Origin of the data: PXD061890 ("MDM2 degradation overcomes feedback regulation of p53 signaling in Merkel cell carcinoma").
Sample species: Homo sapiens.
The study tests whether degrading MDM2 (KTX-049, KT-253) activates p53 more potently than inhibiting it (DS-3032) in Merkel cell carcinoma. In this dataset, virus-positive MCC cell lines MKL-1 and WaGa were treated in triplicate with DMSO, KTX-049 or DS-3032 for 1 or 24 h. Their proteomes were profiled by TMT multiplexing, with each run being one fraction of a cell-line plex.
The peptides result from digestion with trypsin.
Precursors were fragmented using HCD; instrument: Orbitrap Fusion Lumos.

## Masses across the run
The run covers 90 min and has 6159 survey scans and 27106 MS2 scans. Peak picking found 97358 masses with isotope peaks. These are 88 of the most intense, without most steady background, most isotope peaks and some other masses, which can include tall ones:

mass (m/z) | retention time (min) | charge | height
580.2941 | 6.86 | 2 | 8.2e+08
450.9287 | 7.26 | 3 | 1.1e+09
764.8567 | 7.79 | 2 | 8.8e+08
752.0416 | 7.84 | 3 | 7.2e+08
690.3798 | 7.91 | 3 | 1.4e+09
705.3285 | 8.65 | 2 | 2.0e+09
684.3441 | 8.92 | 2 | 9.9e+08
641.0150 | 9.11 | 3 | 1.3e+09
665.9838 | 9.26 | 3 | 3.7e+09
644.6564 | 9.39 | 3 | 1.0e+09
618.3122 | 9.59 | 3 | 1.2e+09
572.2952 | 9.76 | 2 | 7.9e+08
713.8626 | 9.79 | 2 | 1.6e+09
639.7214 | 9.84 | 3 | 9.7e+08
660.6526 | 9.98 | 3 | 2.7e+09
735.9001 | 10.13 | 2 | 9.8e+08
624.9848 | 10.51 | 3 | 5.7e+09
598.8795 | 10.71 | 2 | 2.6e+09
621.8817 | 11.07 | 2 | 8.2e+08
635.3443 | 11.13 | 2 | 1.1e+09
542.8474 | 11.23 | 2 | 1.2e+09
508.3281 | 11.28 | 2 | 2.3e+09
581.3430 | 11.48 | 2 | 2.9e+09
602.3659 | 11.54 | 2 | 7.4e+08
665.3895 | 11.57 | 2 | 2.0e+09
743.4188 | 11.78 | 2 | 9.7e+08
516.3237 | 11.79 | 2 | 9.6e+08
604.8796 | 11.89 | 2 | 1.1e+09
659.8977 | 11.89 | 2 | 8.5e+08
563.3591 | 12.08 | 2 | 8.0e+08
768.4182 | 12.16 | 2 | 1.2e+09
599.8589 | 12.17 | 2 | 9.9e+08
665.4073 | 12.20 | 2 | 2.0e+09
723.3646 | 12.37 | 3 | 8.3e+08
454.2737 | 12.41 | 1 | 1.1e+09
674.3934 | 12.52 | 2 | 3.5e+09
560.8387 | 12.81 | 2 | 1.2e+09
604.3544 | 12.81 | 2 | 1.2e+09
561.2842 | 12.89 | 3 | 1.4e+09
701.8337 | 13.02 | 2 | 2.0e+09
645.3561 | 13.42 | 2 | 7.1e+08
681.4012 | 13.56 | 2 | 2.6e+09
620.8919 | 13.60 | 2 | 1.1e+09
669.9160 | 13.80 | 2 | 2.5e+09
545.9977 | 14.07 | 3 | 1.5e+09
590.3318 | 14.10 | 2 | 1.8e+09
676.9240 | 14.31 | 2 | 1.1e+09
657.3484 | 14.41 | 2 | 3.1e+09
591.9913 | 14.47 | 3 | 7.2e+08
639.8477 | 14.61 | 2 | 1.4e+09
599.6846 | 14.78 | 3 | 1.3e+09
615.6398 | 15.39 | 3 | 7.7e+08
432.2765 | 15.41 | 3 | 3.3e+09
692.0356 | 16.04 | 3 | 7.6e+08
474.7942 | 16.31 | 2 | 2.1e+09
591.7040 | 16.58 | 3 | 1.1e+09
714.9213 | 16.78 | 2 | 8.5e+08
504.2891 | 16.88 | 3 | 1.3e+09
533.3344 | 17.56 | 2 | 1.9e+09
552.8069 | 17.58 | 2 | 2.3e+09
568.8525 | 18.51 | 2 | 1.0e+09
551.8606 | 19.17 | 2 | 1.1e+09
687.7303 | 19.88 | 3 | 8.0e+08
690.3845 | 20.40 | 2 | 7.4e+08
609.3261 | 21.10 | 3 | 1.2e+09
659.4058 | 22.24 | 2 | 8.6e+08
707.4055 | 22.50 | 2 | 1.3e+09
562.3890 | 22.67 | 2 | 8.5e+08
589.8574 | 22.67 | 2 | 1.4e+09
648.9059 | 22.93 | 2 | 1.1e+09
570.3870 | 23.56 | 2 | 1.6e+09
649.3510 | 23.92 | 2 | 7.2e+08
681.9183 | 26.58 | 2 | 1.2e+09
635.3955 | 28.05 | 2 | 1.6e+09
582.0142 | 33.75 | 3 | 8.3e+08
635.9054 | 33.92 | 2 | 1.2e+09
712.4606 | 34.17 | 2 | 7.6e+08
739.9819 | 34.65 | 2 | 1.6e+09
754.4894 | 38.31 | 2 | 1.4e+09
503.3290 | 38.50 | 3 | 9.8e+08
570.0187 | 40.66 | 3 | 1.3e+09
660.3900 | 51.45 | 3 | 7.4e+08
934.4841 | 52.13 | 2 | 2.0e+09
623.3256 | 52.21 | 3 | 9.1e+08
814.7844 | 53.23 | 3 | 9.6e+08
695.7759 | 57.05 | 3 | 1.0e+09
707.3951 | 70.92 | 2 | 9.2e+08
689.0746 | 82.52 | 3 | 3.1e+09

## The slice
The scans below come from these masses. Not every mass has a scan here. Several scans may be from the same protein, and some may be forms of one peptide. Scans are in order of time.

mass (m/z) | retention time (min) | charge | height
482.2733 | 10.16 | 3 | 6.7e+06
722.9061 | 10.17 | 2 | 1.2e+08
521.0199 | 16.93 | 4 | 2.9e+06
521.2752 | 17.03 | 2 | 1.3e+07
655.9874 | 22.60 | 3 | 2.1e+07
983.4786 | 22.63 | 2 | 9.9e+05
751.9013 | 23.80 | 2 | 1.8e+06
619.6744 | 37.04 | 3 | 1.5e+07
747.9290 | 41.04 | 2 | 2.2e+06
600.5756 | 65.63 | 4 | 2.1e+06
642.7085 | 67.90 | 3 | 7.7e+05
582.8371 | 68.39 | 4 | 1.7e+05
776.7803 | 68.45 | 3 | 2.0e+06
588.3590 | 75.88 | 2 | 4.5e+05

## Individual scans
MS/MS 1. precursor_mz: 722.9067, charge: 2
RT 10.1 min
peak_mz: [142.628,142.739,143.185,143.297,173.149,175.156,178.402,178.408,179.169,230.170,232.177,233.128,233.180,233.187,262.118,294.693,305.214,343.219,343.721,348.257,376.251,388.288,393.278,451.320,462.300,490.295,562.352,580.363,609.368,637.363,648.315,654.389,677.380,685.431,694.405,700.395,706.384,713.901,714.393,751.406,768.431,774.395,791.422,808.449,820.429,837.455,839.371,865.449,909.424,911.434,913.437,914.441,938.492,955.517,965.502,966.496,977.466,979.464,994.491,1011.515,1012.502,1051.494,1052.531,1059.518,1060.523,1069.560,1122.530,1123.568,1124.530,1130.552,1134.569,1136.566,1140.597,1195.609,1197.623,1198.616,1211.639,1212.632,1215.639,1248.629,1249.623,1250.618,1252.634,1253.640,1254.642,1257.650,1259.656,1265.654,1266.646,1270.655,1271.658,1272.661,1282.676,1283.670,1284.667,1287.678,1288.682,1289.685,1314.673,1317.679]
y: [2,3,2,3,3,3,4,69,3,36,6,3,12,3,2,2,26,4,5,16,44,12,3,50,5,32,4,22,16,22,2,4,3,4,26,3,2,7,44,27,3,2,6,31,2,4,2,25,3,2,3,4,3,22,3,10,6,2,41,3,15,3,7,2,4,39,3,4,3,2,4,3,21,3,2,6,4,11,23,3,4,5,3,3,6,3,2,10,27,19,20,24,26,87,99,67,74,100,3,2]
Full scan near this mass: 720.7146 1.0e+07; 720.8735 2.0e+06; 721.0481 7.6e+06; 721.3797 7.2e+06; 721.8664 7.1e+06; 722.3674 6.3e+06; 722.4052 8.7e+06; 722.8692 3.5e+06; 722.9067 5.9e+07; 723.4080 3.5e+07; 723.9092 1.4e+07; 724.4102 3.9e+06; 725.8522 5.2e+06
Fragment assignments: 451.320 y1; 580.363 y2; 694.405 y3; 808.449 y4; 955.517 y5; 1069.560 y6; 376.251 b1; 490.295 b2; 637.363 b3; 751.406 b4; 865.449 b5; 994.491 b6; 562.352 y2-H2O; 677.380 y3-NH3; 791.422 y4-NH3; 938.492 y5-NH3; 1052.531 y6-NH3; 977.466 b6-NH3; 348.257 a1; 462.300 a2; 609.368 a3; 837.455 a5; 966.496 a6; 713.901 p-H2O²⁺; 714.393 p-NH3²⁺; 305.214 cleaved tag
Possible identities:
1. (tmtpro)-ANFNNEK(tmtpro) 0.99
From: Acylphosphatase-1 (ACYP1, P07311)

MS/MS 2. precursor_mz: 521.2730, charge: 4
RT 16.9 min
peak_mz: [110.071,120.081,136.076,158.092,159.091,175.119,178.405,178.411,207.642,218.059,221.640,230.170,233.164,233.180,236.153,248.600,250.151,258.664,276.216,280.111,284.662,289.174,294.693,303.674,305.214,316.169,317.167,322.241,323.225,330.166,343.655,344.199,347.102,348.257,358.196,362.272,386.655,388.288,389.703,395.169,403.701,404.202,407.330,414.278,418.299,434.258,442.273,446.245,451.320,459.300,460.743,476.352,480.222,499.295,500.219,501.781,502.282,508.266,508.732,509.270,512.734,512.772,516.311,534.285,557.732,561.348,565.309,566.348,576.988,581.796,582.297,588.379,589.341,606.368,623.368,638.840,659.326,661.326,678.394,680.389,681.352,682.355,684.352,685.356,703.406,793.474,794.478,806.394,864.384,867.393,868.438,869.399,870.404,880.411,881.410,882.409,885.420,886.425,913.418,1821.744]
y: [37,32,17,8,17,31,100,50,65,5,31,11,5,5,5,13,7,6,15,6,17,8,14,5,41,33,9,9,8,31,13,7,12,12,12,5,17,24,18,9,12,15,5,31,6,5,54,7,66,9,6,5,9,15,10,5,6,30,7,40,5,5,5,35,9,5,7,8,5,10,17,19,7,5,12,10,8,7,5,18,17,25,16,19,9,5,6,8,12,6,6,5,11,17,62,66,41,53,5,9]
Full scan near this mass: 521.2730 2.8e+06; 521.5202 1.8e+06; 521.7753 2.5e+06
Fragment assignments: 451.320 y1; 588.379 y2; 294.693 y2²⁺; 703.406 y3; 501.781 y6²⁺; 581.796 y7²⁺; 442.273 b1; 221.640 b1²⁺; 499.295 b2; 250.151 b2²⁺; 659.326 b3; 330.166 b3²⁺; 806.394 b4; 403.701 b4²⁺; 414.278 a1; 347.102 internal C(cam)GE; 110.071 imm H; 120.081 imm F; 305.214 cleaved tag; 404.202 b4²⁺ M+1; 502.282 y6²⁺ M+1; 582.297 y7²⁺ M+1
Possible identities:
1. (tmtpro)-HGC(cam)FIC(cam)GELDHK(tmtpro) at M+1 0.99
From: rRNA N(6)-adenosine-methyltransferase ZCCHC4 (ZCCHC4, Q9H5U6)

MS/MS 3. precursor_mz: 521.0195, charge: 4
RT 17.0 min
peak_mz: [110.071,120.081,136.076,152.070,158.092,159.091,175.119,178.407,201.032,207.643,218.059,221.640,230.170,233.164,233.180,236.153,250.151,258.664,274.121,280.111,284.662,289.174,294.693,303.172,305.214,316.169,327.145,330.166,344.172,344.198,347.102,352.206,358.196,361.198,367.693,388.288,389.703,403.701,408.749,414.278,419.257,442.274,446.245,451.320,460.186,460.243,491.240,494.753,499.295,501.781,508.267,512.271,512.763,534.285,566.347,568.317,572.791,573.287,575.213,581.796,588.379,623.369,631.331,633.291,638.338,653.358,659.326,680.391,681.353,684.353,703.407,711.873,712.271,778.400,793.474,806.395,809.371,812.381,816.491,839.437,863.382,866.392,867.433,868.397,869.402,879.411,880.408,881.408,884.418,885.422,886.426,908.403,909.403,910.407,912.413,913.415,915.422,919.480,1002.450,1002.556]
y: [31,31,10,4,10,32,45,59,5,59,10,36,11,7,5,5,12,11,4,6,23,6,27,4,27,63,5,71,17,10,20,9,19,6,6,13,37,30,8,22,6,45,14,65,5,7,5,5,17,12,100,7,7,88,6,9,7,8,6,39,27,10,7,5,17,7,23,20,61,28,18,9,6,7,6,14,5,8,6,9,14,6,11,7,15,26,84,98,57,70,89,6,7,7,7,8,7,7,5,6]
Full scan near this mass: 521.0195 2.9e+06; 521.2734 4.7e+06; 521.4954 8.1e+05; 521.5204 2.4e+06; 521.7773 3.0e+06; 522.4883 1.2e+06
Fragment assignments: 451.320 y1; 588.379 y2; 294.693 y2²⁺; 703.407 y3; 352.206 y3²⁺; 816.491 y4; 408.749 y4²⁺; 1002.556 y6; 501.781 y6²⁺; 581.796 y7²⁺; 638.338 y8²⁺; 711.873 y9²⁺; 442.274 b1; 221.640 b1²⁺; 499.295 b2; 250.151 b2²⁺; 659.326 b3; 330.166 b3²⁺; 806.395 b4; 403.701 b4²⁺; 919.480 b5; 460.243 b5²⁺; 633.291 b8²⁺; 572.791 y7-H2O²⁺; 573.287 y7-NH3²⁺; 414.278 a1; 631.331 a3; 778.400 a4; 347.102 internal C(cam)GE; 460.186 internal IC(cam)GE; 110.071 imm H; 120.081 imm F; 305.214 cleaved tag
Possible identities:
1. (tmtpro)-HGC(cam)FIC(cam)GELDHK(tmtpro) 0.99
From: rRNA N(6)-adenosine-methyltransferase ZCCHC4 (ZCCHC4, Q9H5U6)

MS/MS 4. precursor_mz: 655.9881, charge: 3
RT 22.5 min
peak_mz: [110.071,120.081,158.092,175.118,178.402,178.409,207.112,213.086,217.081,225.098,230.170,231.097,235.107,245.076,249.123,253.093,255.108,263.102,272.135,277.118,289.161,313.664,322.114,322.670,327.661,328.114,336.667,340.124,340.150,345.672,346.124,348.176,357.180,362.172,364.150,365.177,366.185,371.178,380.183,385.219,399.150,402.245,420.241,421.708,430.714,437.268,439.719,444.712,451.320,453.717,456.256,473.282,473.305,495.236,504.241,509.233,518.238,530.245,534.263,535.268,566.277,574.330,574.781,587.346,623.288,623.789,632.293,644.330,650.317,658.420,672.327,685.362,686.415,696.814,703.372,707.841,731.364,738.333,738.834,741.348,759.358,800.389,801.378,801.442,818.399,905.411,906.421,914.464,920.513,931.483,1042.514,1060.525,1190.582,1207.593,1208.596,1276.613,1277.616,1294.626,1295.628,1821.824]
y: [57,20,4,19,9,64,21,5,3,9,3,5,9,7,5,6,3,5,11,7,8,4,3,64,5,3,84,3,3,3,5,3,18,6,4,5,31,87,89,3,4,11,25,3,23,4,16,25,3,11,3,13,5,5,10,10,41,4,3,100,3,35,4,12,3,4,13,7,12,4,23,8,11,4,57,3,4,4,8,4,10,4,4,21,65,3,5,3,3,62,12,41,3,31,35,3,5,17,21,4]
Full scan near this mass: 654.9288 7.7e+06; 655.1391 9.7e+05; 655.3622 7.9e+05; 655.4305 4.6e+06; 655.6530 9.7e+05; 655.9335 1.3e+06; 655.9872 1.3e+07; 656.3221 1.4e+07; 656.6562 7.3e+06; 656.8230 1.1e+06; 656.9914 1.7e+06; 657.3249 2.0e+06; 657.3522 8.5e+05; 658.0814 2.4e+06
Fragment assignments: 175.118 y1; 289.161 y2; 402.245 y3; 473.282 y4; 574.330 y5; 703.372 y6; 818.399 y7; 931.483 y8; 1060.525 y9; 1207.593 y10; 1294.626 y11; 420.241 b1; 535.268 b2; 672.327 b3; 336.667 b3²⁺; 759.358 b4; 380.183 b4²⁺; 906.421 b5; 453.717 b5²⁺; 518.238 b6²⁺; 574.781 b7²⁺; 632.293 b8²⁺; 696.814 b9²⁺; 158.092 y1-NH3; 272.135 y2-NH3; 385.219 y3-NH3; 456.256 y4-NH3; 685.362 y6-H2O; 800.389 y7-H2O; 801.378 y7-NH3; 914.464 y8-NH3; 1042.514 y9-H2O; 1276.613 y11-H2O; 327.661 b3-H2O²⁺; 741.348 b4-H2O; 371.178 b4-H2O²⁺; 444.712 b5-H2O²⁺; 509.233 b6-H2O²⁺; 623.288 b8-H2O²⁺; 738.333 b10-H2O²⁺; 644.330 a3; 731.364 a4; 650.317 p-NH3³⁺; 207.112 internal SF-CO; 213.086 internal ET-H2O; 217.081 internal DE-CO; 225.098 internal HS; 231.097 internal ET; 235.107 internal SF; 245.076 internal DE; 249.123 internal FE-CO; 253.093 internal DH; 277.118 internal FE; 322.114 internal DHS-H2O; 328.114 internal DET-H2O; 340.124 internal DHS; 346.124 internal DET; 364.150 internal SFE; 110.071 imm H; 120.081 imm F; 623.789 b8-H2O²⁺ M+1; 738.834 b10-H2O²⁺ M+1; 1208.596 y10 M+1; 1277.616 y11-H2O M+1; 1295.628 y11 M+1
Possible identities:
1. (tmtpro)-DDHSFELDETALNR 0.99
From: Atlastin-1 (ATL1, Q8WXF7)

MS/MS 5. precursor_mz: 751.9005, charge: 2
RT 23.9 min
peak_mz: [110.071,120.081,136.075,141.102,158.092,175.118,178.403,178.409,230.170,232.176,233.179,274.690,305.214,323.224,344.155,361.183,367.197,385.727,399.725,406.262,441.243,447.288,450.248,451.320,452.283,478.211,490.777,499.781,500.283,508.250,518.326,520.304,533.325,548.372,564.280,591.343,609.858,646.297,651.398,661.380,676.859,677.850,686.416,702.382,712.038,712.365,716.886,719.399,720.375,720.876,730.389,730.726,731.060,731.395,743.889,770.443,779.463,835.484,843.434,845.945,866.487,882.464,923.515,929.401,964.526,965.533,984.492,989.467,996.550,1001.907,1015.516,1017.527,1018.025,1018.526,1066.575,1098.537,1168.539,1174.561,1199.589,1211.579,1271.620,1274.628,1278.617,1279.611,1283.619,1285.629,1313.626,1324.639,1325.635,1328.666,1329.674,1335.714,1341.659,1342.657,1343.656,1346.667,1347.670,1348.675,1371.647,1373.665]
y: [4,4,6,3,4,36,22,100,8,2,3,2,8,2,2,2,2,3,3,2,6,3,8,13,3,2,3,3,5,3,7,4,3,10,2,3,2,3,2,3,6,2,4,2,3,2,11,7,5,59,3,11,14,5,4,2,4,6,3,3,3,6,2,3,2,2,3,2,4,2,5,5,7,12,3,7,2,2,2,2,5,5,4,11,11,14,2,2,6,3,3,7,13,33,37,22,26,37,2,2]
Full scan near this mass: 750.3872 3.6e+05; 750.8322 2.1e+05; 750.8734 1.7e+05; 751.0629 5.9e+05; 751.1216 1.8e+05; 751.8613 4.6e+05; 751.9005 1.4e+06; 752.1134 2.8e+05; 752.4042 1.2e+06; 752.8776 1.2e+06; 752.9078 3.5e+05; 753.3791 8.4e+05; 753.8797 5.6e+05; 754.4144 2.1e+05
Fragment assignments: 175.118 y1; 361.183 y3; 508.250 y4; 406.262 b1; 520.304 b2; 591.343 b3; 719.399 b4; 882.464 b5; 1328.666 b9; 158.092 y1-NH3; 344.155 y3-NH3; 120.081 imm F; 136.075 imm Y; 305.214 cleaved tag; 1329.674 b9 M+1
Possible identities:
1. (tmtpro)-TNAQYLFADR 0.90
From: rRNA N(6)-adenosine-methyltransferase ZCCHC4 (ZCCHC4, Q9H5U6)

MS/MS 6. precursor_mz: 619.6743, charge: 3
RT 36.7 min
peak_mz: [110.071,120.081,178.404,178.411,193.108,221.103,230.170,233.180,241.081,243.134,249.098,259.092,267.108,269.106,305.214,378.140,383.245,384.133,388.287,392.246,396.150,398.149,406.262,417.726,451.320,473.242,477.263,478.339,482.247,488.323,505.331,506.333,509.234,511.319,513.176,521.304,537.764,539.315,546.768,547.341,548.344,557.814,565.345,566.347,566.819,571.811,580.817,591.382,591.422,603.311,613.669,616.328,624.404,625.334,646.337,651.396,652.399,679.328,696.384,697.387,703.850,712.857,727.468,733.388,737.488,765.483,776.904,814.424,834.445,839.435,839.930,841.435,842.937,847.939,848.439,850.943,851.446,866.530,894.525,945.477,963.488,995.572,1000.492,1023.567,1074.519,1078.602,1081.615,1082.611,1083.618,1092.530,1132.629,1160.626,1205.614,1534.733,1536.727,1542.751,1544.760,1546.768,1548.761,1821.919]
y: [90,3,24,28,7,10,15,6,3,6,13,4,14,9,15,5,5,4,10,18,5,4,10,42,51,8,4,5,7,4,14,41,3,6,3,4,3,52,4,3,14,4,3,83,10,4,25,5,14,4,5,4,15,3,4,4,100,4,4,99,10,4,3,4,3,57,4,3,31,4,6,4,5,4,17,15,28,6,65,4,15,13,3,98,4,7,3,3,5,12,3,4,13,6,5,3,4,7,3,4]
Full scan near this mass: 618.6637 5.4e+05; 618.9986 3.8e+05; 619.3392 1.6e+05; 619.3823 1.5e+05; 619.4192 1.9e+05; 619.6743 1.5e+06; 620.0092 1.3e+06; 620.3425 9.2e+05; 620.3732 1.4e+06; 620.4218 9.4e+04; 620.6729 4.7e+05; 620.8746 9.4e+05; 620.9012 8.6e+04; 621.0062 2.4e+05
Fragment assignments: 451.320 y1; 566.347 y2; 697.387 y3; 834.445 y4; 417.726 y4²⁺; 963.488 y5; 482.247 y5²⁺; 1092.530 y6; 546.768 y6²⁺; 1205.614 y7; 603.311 y7²⁺; 733.388 y9²⁺; 392.246 b1; 539.315 b2; 652.399 b3; 765.483 b4; 894.525 b5; 1023.567 b6; 1160.626 b7; 580.817 b7²⁺; 646.337 b8²⁺; 703.850 b9²⁺; 945.477 y5-H2O; 473.242 y5-H2O²⁺; 1074.519 y6-H2O; 537.764 y6-H2O²⁺; 521.304 b2-H2O; 571.811 b7-H2O²⁺; 511.319 a2; 624.404 a3; 737.488 a4; 866.530 a5; 995.572 a6; 1132.629 a7; 613.669 p-H2O³⁺; 241.081 internal EE-H2O; 243.134 internal LE; 249.098 internal EH-H2O; 259.092 internal EE; 267.108 internal EH; 269.106 internal HM; 378.140 internal EEH-H2O; 384.133 internal HMD; 396.150 internal EEH; 398.149 internal EHM; 509.234 internal LEEH; 513.176 internal EHMD; 110.071 imm H; 120.081 imm F; 305.214 cleaved tag
Possible identities:
1. (tmtpro)-SFILEEHMDK(tmtpro) 0.99
From: 3-hydroxyisobutyryl-CoA hydrolase, mitochondrial (HIBCH, Q6NVY1)

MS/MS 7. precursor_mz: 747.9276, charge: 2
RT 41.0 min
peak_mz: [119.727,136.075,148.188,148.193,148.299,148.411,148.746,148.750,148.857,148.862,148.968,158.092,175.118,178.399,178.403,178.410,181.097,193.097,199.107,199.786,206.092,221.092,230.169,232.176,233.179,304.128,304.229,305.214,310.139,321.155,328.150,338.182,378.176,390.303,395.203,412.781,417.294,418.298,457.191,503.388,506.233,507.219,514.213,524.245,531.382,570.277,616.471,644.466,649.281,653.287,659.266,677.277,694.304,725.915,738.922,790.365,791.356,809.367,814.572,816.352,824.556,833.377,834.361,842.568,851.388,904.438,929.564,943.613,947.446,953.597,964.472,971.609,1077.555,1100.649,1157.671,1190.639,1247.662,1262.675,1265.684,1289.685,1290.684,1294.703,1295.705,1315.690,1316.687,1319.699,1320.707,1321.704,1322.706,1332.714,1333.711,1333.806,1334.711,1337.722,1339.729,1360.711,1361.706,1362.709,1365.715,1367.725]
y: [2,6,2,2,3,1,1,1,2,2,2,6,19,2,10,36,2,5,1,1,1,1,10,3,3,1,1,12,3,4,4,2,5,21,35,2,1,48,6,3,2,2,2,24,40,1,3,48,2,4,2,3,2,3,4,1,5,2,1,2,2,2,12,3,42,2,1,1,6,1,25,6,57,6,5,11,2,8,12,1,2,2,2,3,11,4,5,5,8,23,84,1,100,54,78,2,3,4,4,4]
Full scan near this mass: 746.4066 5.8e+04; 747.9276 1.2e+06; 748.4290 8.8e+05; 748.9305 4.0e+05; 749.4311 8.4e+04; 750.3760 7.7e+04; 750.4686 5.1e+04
Fragment assignments: 175.118 y1; 338.182 y2; 395.203 y3; 524.245 y4; 653.287 y5; 851.388 y7; 964.472 y8; 1077.555 y9; 418.298 b1; 531.382 b2; 644.466 b3; 842.568 b5; 971.609 b6; 1100.649 b7; 1157.671 b8; 158.092 y1-NH3; 321.155 y2-NH3; 378.176 y3-NH3; 506.233 y4-H2O; 507.219 y4-NH3; 833.377 y7-H2O; 834.361 y7-NH3; 947.446 y8-NH3; 824.556 b5-H2O; 953.597 b6-H2O; 390.303 a1; 503.388 a2; 616.471 a3; 814.572 a5; 943.613 a6; 738.922 p-H2O²⁺; 181.097 internal PT-H2O; 193.097 internal GY-CO; 199.107 internal PT; 221.092 internal GY; 310.139 internal PTE-H2O; 328.150 internal PTE; 457.191 internal PTEE; 514.213 internal PTEEG; 677.277 internal PTEEGY; 136.075 imm Y; 305.214 cleaved tag
Possible identities:
1. (tmtpro)-IILPTEEGYR 0.99
From: rRNA N(6)-adenosine-methyltransferase ZCCHC4 (ZCCHC4, Q9H5U6)

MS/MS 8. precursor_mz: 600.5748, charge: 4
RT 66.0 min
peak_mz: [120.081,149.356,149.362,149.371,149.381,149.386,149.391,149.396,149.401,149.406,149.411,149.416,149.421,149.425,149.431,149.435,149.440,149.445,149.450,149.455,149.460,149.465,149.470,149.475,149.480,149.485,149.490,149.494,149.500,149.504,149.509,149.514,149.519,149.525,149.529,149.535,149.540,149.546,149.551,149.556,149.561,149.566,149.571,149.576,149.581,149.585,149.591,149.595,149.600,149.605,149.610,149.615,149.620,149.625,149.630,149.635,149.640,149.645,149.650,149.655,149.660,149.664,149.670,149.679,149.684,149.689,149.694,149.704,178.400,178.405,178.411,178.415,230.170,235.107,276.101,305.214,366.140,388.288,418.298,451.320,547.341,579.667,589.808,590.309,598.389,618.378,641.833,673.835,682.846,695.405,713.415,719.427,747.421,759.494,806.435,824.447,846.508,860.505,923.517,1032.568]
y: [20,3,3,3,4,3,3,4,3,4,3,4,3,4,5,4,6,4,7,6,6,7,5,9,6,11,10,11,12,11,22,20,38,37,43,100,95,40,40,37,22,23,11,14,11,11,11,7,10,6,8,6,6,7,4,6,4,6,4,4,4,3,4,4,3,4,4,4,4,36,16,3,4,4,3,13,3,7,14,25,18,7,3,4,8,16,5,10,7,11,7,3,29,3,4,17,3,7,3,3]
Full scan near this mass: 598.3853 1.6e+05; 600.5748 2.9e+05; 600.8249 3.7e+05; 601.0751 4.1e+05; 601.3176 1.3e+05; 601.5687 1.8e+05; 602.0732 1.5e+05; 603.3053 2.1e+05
Fragment assignments: 451.320 y1; 598.389 y2; 713.415 y3; 824.447 y4; 923.517 y5; 418.298 b1; 547.341 b2; 618.378 b3; 747.421 b4; 860.505 b5; 695.405 y3-H2O; 806.435 y4-H2O; 719.427 a4; 120.081 imm F; 305.214 cleaved tag
Possible identities:
1. (tmtpro)-LEAELGNM(ox)QGLVE(-h2o)DFK(tmtpro) 0.30
2. (tmtpro)-LEAELGNM(ox)QGLVED(-h2o)FK(tmtpro) 0.10
Positional isomers that this scan does not fully resolve.
From: Keratin, type II cytoskeletal 8 (KRT8, P05787) (or a close relative), if the peptide is right

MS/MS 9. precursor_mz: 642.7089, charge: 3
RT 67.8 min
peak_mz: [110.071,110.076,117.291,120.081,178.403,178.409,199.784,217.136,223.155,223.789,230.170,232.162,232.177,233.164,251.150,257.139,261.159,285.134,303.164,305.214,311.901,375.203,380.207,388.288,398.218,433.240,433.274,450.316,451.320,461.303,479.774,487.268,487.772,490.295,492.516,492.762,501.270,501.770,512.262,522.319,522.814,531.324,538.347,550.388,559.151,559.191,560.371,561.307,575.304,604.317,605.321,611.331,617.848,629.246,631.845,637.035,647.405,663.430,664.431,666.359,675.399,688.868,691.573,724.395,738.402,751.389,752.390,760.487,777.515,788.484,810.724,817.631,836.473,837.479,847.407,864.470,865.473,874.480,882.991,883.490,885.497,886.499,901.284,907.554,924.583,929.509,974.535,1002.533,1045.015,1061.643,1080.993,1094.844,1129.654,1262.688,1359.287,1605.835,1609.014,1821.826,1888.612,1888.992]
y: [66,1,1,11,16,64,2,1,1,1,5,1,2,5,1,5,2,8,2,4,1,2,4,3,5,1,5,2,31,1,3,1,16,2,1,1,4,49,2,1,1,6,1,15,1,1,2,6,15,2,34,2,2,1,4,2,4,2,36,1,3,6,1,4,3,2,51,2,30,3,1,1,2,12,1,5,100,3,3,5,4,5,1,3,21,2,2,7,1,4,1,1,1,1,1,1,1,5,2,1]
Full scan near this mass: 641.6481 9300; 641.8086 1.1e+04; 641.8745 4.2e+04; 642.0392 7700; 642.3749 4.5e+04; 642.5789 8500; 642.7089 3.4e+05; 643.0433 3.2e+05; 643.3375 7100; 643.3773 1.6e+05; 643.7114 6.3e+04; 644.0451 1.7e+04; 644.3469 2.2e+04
Fragment assignments: 451.320 y1; 550.388 y2; 664.431 y3; 777.515 y4; 924.583 y5; 1061.643 y6; 531.324 y6²⁺; 433.274 b1; 490.295 b2; 605.321 b3; 752.390 b4; 865.473 b5; 1002.533 b6; 501.770 b6²⁺; 575.304 b7²⁺; 1262.688 b8; 631.845 b8²⁺; 688.868 b9²⁺; 738.402 b10²⁺; 647.405 y3-NH3; 760.487 y4-NH3; 907.554 y5-NH3; 522.814 y6-NH3²⁺; 492.762 b6-H2O²⁺; 724.395 a4; 837.479 a5; 974.535 a6; 637.035 p-NH3³⁺; 223.155 internal LH-CO; 233.164 internal FL-CO; 251.150 internal LH; 257.139 internal HF-CO; 261.159 internal FL; 285.134 internal HF; 375.203 internal FLN; 398.218 internal FLH; 512.262 internal HFLN; 110.071 imm H; 120.081 imm F; 305.214 cleaved tag
Possible identities:
1. (tmtpro)-QGDFLHFLNVK(tmtpro) 0.99
From: E3 SUMO-protein ligase KIAA1586 (KIAA1586, Q9HCI6)

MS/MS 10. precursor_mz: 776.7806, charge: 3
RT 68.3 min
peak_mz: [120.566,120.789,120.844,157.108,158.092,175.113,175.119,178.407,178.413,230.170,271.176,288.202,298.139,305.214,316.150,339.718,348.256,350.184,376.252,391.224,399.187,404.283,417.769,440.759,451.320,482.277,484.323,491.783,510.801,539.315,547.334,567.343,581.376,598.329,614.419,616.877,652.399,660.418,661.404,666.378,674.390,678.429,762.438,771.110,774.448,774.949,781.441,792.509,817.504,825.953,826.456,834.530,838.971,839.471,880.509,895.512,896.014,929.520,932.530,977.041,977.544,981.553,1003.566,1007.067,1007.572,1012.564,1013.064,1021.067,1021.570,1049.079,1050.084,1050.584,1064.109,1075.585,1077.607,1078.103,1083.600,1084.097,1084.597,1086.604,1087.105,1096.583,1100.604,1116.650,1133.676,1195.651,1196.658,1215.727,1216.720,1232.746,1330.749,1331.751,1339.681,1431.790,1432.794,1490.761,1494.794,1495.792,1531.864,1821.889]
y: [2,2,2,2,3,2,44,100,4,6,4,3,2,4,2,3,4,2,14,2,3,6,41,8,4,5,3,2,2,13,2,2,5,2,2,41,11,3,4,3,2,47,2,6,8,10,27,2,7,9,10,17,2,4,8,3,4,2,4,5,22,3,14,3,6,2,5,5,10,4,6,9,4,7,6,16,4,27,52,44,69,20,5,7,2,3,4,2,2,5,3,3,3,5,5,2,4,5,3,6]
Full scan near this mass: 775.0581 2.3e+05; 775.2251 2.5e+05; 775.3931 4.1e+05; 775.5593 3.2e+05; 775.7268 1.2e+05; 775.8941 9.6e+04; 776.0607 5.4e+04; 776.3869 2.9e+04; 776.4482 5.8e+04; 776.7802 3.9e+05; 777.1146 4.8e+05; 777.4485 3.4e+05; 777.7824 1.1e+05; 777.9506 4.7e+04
Fragment assignments: 175.119 y1; 288.202 y2; 484.323 y4; 581.376 y5; 678.429 y6; 339.718 y6²⁺; 834.530 y7; 417.769 y7²⁺; 510.801 y9²⁺; 1133.676 y10; 567.343 y10²⁺; 1232.746 y11; 616.877 y11²⁺; 674.390 y12²⁺; 774.448 y14²⁺; 838.971 y15²⁺; 895.512 y16²⁺; 977.041 y17²⁺; 376.252 b1; 539.315 b2; 652.399 b3; 781.441 b4; 880.509 b5; 981.553 b6; 1096.583 b7; 1195.651 b8; 1494.794 b11; 825.953 b12²⁺; 1021.067 b16²⁺; 1077.607 b17²⁺; 157.108 y1-H2O; 158.092 y1-NH3; 271.176 y2-NH3; 661.404 y6-NH3; 817.504 y7-NH3; 932.530 y8-NH3; 1003.566 y9-NH3; 1116.650 y10-NH3; 1215.727 y11-NH3; 1330.749 y12-NH3; 1431.790 y13-NH3; 348.256 a1; 771.110 p-NH3³⁺; 298.139 internal VTD-H2O; 316.150 internal VTD; 305.214 cleaved tag; 774.949 y14²⁺ M+1; 826.456 b12²⁺ M+1; 896.014 y16²⁺ M+1; 1021.570 b16²⁺ M+1; 1196.658 b8 M+1; 1216.720 y11-NH3 M+1; 1331.751 y12-NH3 M+1; 1432.794 y13-NH3 M+1; 1495.792 b11 M+1
Possible identities:
1. (tmtpro)-AYLEVTDVIADRPPPVIR 0.99
From: Roundabout homolog 1 (ROBO1, Q9Y6N7)

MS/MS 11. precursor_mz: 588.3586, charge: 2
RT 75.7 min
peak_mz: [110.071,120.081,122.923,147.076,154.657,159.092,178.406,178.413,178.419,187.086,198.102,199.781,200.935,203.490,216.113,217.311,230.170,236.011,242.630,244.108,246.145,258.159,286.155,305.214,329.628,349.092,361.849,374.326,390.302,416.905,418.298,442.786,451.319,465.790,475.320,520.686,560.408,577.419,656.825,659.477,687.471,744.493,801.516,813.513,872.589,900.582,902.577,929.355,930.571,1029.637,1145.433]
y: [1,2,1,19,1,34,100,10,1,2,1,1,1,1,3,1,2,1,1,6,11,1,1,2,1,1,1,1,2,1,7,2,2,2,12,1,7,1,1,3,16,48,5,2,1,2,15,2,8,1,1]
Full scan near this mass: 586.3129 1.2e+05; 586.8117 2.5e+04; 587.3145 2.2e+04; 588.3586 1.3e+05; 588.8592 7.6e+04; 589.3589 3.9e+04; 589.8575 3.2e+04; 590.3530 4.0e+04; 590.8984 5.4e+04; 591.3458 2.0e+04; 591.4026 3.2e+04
Fragment assignments: 147.076 y1; 246.145 y2; 418.298 b1; 475.320 b2; 687.471 b4; 744.493 b5; 930.571 b6; 1029.637 b7; 390.302 a1; 560.408 a3; 659.477 a4; 902.577 a6; 216.113 internal GW-CO; 244.108 internal GW; 258.159 internal WV-CO; 286.155 internal WV; 159.092 imm W; 305.214 cleaved tag
Possible identities:
1. (tmtpro)-LGLVGWVQ 0.99
From: Acylphosphatase-1 (ACYP1, P07311)

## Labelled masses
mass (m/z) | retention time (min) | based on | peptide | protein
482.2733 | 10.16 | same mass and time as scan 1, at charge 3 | (tmtpro)-ANFNNEK(tmtpro) | ACYP1
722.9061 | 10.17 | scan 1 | (tmtpro)-ANFNNEK(tmtpro) | ACYP1
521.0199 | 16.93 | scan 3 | (tmtpro)-HGC(cam)FIC(cam)GELDHK(tmtpro) | ZCCHC4
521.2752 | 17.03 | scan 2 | (tmtpro)-HGC(cam)FIC(cam)GELDHK(tmtpro) at M+1 | ZCCHC4
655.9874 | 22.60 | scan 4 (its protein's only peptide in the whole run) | (tmtpro)-DDHSFELDETALNR | ATL1 (rests on one peptide)
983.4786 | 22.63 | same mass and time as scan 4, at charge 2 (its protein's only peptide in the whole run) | (tmtpro)-DDHSFELDETALNR | ATL1 (rests on one peptide)
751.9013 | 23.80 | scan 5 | (tmtpro)-TNAQYLFADR | ZCCHC4
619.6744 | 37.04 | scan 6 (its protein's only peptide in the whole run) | (tmtpro)-SFILEEHMDK(tmtpro) | HIBCH (rests on one peptide)
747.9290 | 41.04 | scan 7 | (tmtpro)-IILPTEEGYR | ZCCHC4
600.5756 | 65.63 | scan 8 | (tmtpro)-LEAELGNM(ox)QGLVE(-h2o)DFK(tmtpro) (only a guess) | KRT8 (or a close relative), if the peptide is right
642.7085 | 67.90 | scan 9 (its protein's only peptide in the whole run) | (tmtpro)-QGDFLHFLNVK(tmtpro) | KIAA1586 (rests on one peptide)
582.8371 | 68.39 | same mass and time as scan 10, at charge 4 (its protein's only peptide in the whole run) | (tmtpro)-AYLEVTDVIADRPPPVIR | ROBO1 (rests on one peptide)
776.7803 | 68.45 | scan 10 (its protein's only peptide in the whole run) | (tmtpro)-AYLEVTDVIADRPPPVIR | ROBO1 (rests on one peptide)
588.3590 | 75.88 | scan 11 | (tmtpro)-LGLVGWVQ | ACYP1

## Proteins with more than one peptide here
- Scans 1 and 11: 2 peptides of Acylphosphatase-1 (ACYP1, P07311). These scans cover residues 34-41 and 79-85 of its 99 residues.
- Scans 2, 3, 5 and 7: 3 peptides of rRNA N(6)-adenosine-methyltransferase ZCCHC4 (ZCCHC4, Q9H5U6). These scans cover residues 169-178, 369-378 and 443-454 of its 513 residues.